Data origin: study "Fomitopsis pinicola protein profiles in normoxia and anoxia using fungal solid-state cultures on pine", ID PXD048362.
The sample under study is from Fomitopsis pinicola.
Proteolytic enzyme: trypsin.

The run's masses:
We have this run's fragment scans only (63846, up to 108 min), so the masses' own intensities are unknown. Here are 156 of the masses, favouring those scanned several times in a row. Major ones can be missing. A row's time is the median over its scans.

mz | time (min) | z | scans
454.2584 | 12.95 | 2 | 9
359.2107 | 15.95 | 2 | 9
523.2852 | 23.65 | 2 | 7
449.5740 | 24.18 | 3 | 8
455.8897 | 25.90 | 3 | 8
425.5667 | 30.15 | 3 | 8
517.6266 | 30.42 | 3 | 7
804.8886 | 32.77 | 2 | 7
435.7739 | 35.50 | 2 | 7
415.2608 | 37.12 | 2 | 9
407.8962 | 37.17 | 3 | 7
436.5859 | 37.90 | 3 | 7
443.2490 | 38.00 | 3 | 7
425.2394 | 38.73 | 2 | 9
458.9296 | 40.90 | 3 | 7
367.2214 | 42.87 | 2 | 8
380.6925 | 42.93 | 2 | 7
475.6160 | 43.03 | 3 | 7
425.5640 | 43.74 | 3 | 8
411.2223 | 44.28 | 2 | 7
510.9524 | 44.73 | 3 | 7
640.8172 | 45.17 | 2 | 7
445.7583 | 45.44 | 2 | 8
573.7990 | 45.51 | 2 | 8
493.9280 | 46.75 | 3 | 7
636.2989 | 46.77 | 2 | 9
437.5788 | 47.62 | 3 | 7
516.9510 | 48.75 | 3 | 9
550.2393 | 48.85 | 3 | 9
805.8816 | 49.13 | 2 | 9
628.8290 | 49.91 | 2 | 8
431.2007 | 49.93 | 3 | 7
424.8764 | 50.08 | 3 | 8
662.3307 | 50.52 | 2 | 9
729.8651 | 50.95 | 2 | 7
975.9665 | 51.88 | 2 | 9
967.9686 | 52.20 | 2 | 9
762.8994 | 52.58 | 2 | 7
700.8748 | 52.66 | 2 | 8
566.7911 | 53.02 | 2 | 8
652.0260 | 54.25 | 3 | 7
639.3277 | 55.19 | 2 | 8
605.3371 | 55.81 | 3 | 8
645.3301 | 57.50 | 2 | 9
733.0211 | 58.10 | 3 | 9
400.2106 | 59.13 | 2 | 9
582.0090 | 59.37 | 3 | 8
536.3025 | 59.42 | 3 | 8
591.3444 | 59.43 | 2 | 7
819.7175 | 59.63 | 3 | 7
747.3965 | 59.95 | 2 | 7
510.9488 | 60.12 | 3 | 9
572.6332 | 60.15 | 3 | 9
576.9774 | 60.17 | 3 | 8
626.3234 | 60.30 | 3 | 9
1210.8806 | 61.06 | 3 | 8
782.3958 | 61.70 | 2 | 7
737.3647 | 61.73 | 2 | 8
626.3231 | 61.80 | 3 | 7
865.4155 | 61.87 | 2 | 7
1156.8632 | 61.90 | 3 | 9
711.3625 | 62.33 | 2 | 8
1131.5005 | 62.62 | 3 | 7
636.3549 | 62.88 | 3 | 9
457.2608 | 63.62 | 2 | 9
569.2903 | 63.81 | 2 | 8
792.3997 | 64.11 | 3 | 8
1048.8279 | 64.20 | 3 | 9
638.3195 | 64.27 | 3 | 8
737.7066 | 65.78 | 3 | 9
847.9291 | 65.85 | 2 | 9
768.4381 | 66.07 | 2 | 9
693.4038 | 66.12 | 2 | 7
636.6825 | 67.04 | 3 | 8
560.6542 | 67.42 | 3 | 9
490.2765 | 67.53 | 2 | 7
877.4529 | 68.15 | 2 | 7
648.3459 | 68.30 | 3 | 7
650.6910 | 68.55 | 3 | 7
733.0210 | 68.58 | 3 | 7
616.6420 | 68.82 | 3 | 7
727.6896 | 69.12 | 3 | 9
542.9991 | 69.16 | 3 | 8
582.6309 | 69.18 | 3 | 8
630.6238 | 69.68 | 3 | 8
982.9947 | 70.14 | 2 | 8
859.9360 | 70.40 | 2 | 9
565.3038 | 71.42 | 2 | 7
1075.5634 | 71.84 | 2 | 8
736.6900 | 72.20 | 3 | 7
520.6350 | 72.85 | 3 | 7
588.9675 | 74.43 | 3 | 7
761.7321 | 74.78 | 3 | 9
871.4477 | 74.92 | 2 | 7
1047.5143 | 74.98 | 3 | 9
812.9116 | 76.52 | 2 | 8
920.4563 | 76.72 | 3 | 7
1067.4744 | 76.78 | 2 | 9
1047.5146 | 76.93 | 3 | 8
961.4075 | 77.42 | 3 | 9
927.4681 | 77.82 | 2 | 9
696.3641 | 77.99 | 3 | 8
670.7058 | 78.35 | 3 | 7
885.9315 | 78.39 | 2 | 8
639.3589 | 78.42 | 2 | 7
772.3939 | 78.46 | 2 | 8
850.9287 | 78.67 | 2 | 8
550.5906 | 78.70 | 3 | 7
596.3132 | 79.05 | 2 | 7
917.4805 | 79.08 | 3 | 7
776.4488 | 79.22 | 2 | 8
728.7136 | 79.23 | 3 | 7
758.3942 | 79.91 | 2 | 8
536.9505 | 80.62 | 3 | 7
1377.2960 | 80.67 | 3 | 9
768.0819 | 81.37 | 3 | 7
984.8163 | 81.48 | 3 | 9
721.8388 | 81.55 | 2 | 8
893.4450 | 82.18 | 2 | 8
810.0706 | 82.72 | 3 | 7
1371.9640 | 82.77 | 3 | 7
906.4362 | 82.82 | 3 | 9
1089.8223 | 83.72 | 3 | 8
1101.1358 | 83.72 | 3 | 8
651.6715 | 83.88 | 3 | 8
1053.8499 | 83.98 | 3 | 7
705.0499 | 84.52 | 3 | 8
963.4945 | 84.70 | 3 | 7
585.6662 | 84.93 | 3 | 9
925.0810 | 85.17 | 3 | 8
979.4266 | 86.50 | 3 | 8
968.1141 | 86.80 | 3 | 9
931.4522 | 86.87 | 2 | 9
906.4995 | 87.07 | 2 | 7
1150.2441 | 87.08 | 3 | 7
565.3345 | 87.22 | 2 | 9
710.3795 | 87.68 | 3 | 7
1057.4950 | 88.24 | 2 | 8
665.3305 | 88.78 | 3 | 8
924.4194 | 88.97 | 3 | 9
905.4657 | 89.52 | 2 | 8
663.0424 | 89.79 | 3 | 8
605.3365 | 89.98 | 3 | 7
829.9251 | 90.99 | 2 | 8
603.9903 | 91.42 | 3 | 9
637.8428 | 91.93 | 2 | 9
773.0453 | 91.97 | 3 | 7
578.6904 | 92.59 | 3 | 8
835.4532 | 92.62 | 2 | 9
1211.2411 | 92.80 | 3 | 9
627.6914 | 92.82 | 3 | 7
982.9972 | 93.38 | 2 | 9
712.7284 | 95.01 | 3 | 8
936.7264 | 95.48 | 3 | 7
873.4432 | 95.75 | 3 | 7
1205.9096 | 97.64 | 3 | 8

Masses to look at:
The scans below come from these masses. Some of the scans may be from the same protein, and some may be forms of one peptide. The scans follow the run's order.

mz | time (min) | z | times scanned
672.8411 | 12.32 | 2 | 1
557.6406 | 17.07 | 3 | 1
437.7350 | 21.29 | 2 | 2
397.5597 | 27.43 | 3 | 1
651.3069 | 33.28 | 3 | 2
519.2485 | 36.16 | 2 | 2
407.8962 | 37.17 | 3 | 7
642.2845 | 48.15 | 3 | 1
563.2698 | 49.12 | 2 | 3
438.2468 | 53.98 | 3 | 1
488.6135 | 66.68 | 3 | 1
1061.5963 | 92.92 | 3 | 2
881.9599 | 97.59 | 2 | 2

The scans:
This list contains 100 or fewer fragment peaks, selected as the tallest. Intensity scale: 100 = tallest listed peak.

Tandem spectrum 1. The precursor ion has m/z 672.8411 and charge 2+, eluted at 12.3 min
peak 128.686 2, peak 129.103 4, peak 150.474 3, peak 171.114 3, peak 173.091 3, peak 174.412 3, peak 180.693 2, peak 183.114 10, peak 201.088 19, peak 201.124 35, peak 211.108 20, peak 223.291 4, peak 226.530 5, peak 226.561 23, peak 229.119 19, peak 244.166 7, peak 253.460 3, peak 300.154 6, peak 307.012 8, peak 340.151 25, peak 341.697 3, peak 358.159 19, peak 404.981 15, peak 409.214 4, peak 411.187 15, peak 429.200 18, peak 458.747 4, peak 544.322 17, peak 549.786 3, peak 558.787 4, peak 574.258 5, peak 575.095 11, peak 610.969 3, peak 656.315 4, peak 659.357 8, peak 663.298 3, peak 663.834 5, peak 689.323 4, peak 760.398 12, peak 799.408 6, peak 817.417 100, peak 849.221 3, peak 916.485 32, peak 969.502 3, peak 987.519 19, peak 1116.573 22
Peaks accounted for: 129.103 is y1-H2O, 171.114 is internal AV, 173.091 is internal EA-CO, 201.088 is internal EA, 201.124 is a2, 211.108 is b2-H2O, 229.119 is b2, 244.166 is y2, 300.154 is internal VEA, 340.151 is b3-H2O, 358.159 is b3, 409.214 is y8(2+), 411.187 is b4-H2O, 429.200 is b4, 458.747 is y9(2+), 544.322 is y5, 549.786 is y11-H2O(2+), 558.787 is y11(2+), 663.834 is precursor-H2O(2+), 760.398 is y7, 799.408 is y8-H2O, 817.417 is y8, 916.485 is y9, 987.519 is y10, 1116.573 is y11
Candidates: {"EVEAVGTDSGRPK": "almost certain"}
Protein: Peptidyl-prolyl cis-trans isomerase (FOMPIDRAFT_1024852, S8F8E9, Fomitopsis schrenkii)

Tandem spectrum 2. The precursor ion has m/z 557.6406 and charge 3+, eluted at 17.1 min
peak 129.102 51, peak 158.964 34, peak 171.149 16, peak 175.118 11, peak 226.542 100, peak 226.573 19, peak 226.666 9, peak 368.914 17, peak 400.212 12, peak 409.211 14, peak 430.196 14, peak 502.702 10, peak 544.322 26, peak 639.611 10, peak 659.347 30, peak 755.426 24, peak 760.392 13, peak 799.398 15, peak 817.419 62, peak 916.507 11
Compared with scan 1, the neutral mass is about 326.23 Da heavier. Recurring here: scan 1's y5, y7, y8 and y8(2+). Moved by the same mass: that scan's b4 to 755.426 (b7 here).
Peaks accounted for: 129.102 is y1-H2O, 171.149 is a2, 400.212 is y8-H2O(2+), 409.211 is y8(2+), 544.322 is y5, 659.347 is y6, 755.426 is b7, 760.392 is y7, 799.398 is y8-H2O, 817.419 is y8
Candidates: {"VVKEVEAVGTDSGRPK": "highly likely"}
Protein: Peptidyl-prolyl cis-trans isomerase (FOMPIDRAFT_1024852, S8F8E9, Fomitopsis schrenkii)

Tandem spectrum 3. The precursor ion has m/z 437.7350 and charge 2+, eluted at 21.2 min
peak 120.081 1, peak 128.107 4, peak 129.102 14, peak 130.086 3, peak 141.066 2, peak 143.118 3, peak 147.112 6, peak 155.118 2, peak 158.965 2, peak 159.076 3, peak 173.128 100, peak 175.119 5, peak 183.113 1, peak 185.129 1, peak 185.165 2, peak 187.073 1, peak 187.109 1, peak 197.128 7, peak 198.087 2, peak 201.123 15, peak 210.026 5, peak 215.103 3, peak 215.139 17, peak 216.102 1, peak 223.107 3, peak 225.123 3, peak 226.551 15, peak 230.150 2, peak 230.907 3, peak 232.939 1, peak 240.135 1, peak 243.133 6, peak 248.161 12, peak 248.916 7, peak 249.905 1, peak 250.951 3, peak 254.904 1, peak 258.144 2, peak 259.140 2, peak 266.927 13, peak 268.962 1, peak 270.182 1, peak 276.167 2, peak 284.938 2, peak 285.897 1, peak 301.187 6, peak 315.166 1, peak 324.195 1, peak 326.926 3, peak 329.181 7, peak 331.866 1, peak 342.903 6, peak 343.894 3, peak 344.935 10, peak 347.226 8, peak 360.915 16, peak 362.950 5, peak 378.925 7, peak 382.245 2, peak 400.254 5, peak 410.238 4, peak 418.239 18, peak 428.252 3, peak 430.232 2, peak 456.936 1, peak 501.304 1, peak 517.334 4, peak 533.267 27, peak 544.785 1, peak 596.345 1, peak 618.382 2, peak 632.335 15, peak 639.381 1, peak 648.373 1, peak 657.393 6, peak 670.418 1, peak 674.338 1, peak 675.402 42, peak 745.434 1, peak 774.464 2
Peaks accounted for: 175.119 is y1, 215.139 is a2, 225.123 is b2-H2O, 243.133 is b2, 259.140 is y2-NH3, 276.167 is y2, 324.195 is b3-H2O, 418.239 is y4, 533.267 is y5, 632.335 is y6
Candidates: {"ELVDAATR": "almost certain"}
Protein: FAD/NAD-binding domain-containing protein (FOMPIDRAFT_153448, S8E134, Fomitopsis schrenkii)
Probable co-eluting peptide: TVGTGIVTK, charge 2, m/z 438.26; its peaks: 147.112 is y1, 201.123 is b2, 248.161 is y2, 258.144 is b3, 347.226 is y3, 517.334 is y5, 618.382 is y6, 675.402 is y7

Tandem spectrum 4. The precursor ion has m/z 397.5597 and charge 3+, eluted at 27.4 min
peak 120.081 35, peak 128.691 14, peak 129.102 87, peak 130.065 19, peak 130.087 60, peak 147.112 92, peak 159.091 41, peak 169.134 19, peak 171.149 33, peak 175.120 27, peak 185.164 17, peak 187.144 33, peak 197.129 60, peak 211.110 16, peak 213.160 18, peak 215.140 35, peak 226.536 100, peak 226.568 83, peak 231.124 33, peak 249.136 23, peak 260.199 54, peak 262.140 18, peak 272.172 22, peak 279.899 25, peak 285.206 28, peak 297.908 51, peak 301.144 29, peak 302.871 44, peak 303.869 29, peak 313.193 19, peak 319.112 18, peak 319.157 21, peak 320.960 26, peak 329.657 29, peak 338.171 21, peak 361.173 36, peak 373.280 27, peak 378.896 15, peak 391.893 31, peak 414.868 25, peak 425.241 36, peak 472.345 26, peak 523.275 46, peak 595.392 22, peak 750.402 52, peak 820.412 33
Peaks accounted for: none made
Candidates: unknown

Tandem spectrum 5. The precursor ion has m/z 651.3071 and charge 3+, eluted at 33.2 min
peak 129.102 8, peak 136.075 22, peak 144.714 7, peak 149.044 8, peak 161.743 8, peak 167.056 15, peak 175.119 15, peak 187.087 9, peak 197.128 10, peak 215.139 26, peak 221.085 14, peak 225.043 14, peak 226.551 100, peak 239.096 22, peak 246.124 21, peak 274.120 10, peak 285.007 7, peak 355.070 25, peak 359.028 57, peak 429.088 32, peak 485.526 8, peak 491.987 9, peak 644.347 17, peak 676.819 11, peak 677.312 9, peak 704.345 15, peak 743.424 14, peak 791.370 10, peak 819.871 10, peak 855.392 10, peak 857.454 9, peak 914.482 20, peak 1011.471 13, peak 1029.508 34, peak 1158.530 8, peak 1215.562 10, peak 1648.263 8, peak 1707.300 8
Peaks accounted for: 136.075 is immonium Y, 175.119 is y1, 215.139 is a2, 676.819 is y12(2+), 704.345 is y6, 791.370 is y7, 819.871 is y15(2+), 855.392 is y16(2+), 1011.471 is y9, 1158.530 is y10, 1215.562 is y11
Candidates: {"ELATGQHGFGYSGSTFHR": "almost certain"}
Protein: Peptidyl-prolyl cis-trans isomerase (FOMPIDRAFT_1024852, S8F8E9, Fomitopsis schrenkii)
Probable co-eluting peptide: SWDGNVANGVQR, charge 2, m/z 651.81; its peaks: 274.120 is b2, 644.347 is y6, 857.454 is y8, 914.482 is y9, 1029.508 is y10

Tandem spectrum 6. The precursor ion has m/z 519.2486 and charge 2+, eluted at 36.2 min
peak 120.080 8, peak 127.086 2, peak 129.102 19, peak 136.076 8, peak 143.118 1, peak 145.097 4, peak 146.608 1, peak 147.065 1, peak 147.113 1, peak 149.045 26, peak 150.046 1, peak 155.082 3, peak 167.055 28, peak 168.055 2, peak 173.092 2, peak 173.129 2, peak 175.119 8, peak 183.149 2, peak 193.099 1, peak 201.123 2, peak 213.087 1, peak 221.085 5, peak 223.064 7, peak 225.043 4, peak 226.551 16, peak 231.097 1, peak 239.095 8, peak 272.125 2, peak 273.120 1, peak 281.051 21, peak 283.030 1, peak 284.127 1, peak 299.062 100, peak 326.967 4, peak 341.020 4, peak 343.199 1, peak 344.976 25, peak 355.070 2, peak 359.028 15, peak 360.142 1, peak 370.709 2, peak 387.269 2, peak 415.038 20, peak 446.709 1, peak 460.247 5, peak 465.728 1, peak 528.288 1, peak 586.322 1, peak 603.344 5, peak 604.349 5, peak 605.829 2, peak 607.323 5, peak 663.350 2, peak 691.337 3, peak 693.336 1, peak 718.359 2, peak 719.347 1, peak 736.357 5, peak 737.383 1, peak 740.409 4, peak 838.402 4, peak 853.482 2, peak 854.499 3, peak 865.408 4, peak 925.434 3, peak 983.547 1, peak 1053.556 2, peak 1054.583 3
Peaks accounted for: 120.080 is immonium F, 145.097 is a2, 155.082 is b2-H2O, 173.092 is b2, 175.119 is y1, 273.120 is y2-NH3, 284.127 is b3-H2O, 460.247 is y4, 607.323 is y5, 718.359 is y6-H2O, 719.347 is y6-NH3, 736.357 is y6, 865.408 is y7
Candidates: {"ATEEFGLDR": "highly likely"}
Protein: FAD/NAD-binding domain-containing protein (FOMPIDRAFT_153448, S8E134, Fomitopsis schrenkii)

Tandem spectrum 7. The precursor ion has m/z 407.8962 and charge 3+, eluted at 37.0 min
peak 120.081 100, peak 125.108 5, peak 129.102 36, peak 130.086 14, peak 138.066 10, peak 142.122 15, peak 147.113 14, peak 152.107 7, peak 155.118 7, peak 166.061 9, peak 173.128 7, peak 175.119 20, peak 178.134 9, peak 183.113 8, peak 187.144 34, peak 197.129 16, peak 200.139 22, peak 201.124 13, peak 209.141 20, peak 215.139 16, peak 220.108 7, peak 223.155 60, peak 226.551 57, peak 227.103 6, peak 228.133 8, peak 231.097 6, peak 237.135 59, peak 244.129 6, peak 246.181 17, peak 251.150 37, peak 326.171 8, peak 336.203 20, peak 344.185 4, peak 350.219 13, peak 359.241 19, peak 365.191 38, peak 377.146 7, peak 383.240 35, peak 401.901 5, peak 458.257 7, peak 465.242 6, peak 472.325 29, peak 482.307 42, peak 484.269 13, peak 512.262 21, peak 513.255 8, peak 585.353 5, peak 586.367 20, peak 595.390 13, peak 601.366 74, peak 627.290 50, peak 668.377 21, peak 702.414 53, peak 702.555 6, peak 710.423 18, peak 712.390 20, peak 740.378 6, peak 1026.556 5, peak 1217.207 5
Peaks accounted for: 120.081 is immonium F, 175.119 is y1, 223.155 is a2, 251.150 is b2, 326.171 is internal VEP, 365.191 is b3, 401.901 is precursor-H2O(3+), 482.307 is y4, 484.269 is a4, 512.262 is b4, 710.423 is y6, 740.378 is b6
Candidates: {"HLNFVEPLPR": "highly likely"}
Protein: Sec1-like protein (DAEQUDRAFT_720163, A0A165UIQ4, Daedalea quercina)

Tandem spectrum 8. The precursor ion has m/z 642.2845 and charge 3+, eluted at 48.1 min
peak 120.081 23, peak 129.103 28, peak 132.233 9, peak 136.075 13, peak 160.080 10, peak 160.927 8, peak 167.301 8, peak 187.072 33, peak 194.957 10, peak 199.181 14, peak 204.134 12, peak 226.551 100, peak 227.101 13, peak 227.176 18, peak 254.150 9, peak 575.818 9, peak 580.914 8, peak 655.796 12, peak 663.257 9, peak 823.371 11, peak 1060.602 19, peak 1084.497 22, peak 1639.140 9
Peaks accounted for: 120.081 is immonium F, 129.103 is y1-H2O, 136.075 is immonium Y, 187.072 is b2, 204.134 is y2, 655.796 is y11(2+), 823.371 is y7, 1084.497 is y9
Candidates: {"EGLGEEPEFNSMTYHGK": "highly likely"}
Protein: FAD/NAD-binding domain-containing protein (FOMPIDRAFT_153448, S8E134, Fomitopsis schrenkii)

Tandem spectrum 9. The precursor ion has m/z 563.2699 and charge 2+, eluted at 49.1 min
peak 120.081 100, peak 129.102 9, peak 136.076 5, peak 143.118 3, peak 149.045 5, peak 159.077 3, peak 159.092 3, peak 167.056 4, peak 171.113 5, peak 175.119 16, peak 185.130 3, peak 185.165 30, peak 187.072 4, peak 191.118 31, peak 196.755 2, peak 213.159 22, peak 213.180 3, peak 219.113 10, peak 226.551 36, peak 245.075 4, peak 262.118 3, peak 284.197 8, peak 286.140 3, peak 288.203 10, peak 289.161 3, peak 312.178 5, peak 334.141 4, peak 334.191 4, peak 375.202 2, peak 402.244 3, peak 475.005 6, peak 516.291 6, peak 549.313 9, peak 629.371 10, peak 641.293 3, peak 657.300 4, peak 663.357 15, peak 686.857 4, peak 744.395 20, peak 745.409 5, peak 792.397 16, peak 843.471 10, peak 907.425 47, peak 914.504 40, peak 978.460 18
Peaks accounted for: 120.081 is immonium F, 159.077 is internal AD-CO, 175.119 is y1, 187.072 is internal AD, 191.118 is a2, 219.113 is b2, 245.075 is internal DE, 262.118 is internal NF, 288.203 is y2, 334.141 is b3, 375.202 is internal FNL, 402.244 is y3, 549.313 is y4, 663.357 is y5, 792.397 is y6, 907.425 is y7, 978.460 is y8
Candidates: {"FADENFNLR": "almost certain"}
Protein: Peptidyl-prolyl cis-trans isomerase (FOMPIDRAFT_1024852, S8F8E9, Fomitopsis schrenkii)
Probable co-eluting peptide: VIAVDIVQNR, charge 2, m/z 563.83; its peaks: 213.159 is b2, 284.197 is b3, 289.161 is y2, 516.291 is y4, 629.371 is y5, 744.395 is y6, 843.471 is y7, 914.504 is y8

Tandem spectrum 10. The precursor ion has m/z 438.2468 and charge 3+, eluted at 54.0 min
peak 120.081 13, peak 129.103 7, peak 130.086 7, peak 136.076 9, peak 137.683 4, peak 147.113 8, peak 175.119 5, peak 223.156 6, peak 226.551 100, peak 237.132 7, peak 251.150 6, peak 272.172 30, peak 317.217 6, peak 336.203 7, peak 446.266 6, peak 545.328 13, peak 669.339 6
Peaks accounted for: 120.081 is immonium F, 129.103 is y1-H2O, 130.086 is y1-NH3, 147.113 is y1, 237.132 is b2, 317.217 is y3, 336.203 is b3, 446.266 is y4, 545.328 is y5, 669.339 is b6
Candidates: {"HVVFGEVVEGLK": "almost certain"}
Protein: Peptidyl-prolyl cis-trans isomerase (FOMPIDRAFT_1024852, S8F8E9, Fomitopsis schrenkii)

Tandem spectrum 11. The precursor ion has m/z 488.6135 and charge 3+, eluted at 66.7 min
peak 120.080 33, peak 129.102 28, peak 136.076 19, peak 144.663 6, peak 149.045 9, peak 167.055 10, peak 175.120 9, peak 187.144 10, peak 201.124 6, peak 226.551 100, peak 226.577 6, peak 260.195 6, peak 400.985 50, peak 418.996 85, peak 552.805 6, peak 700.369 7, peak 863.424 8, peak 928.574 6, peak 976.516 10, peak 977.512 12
Peaks accounted for: 120.080 is immonium F, 136.076 is immonium Y, 175.120 is y1, 552.805 is y9(2+), 700.369 is y6, 863.424 is y7, 976.516 is y8, 977.512 is b8-NH3
Candidates: {"IVFKLYDDVVPR": "highly likely"}
Protein: Peptidyl-prolyl cis-trans isomerase (FOMPIDRAFT_1024852, S8F8E9, Fomitopsis schrenkii)

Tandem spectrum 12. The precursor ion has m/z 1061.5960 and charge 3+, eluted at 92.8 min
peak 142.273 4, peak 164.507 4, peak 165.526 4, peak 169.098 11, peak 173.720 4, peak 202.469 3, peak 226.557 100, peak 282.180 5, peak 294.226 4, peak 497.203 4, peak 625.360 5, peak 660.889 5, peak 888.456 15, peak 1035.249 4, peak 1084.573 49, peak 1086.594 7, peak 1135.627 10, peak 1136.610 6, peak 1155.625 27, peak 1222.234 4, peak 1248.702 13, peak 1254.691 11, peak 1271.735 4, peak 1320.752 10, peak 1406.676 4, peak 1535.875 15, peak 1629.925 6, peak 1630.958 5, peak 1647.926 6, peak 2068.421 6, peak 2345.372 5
Peaks accounted for: 169.098 is internal AP, 282.180 is internal PAL, 888.456 is y7, 1084.573 is y9, 1086.594 is y21-H2O(2+), 1135.627 is b12, 1155.625 is y10, 1248.702 is b13, 1254.691 is y11, 1535.875 is y14, 1629.925 is b17-H2O, 1647.926 is b17
Candidates: {"GVILAAPFHSAAIALSQPALVAPVPEQPYVR": "about even"}
Protein: FAD/NAD-binding domain-containing protein (FOMPIDRAFT_153448, S8E134, Fomitopsis schrenkii), if the peptide is right

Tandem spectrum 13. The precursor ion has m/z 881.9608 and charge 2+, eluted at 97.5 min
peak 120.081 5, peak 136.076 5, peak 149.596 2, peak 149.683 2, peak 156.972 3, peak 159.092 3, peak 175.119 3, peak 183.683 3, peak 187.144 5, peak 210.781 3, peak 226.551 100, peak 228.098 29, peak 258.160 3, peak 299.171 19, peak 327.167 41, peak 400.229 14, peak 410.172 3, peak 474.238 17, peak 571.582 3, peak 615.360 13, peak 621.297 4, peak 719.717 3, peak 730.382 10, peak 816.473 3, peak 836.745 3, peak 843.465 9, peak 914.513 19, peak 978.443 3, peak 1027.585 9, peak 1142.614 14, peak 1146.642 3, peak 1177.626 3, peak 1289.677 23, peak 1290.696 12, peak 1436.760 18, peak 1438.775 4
Peaks accounted for: 120.081 is immonium F, 175.119 is y1, 228.098 is b2, 299.171 is a3, 327.167 is b3, 400.229 is y4, 410.172 is internal FFD, 474.238 is b4, 615.360 is y6, 621.297 is b5, 730.382 is y7, 843.465 is y8, 914.513 is y9, 1027.585 is y10, 1142.614 is y11, 1289.677 is y12, 1436.760 is y13
Candidates: {"(ac)-ANVFFDIAIDSKPAGR": "almost certain"}
Protein: Peptidyl-prolyl cis-trans isomerase (FOMPIDRAFT_1024852, S8F8E9, Fomitopsis schrenkii)

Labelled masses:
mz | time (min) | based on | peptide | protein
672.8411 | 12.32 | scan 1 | EVEAVGTDSGRPK | Peptidyl-prolyl cis-trans isomerase (S8F8E9)
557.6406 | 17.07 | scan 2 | VVKEVEAVGTDSGRPK | Peptidyl-prolyl cis-trans isomerase (S8F8E9)
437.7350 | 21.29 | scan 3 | ELVDAATR | FAD/NAD-binding domain-containing protein (S8E134)
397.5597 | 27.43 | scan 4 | unassigned | -
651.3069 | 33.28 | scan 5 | ELATGQHGFGYSGSTFHR | Peptidyl-prolyl cis-trans isomerase (S8F8E9)
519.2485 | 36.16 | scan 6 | ATEEFGLDR | FAD/NAD-binding domain-containing protein (S8E134)
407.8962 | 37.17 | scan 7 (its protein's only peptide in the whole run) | HLNFVEPLPR | Sec1-like protein (A0A165UIQ4) (rests on one peptide)
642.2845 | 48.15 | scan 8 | EGLGEEPEFNSMTYHGK | FAD/NAD-binding domain-containing protein (S8E134)
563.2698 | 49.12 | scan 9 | FADENFNLR | Peptidyl-prolyl cis-trans isomerase (S8F8E9)
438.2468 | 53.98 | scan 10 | HVVFGEVVEGLK | Peptidyl-prolyl cis-trans isomerase (S8F8E9)
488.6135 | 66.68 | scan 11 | IVFKLYDDVVPR | Peptidyl-prolyl cis-trans isomerase (S8F8E9)
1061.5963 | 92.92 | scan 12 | GVILAAPFHSAAIALSQPALVAPVPEQPYVR (uncertain) | FAD/NAD-binding domain-containing protein (S8E134), if the peptide is right
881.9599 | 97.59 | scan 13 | (ac)-ANVFFDIAIDSKPAGR | Peptidyl-prolyl cis-trans isomerase (S8F8E9)

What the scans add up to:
- Scans 1, 2, 5, 9, 10, 11 and 13: 7 peptides of Peptidyl-prolyl cis-trans isomerase (FOMPIDRAFT_1024852, S8F8E9, Fomitopsis schrenkii). These scans cover residues 2-29, 36-53, 81-89 and 124-151 of its 162 residues.
- Scans 3, 6 and 8: 3 peptides of FAD/NAD-binding domain-containing protein (FOMPIDRAFT_153448, S8E134, Fomitopsis schrenkii). These scans cover residues 126-134, 240-247 and 394-410 of its 538 residues. Scan 12 may belong here too.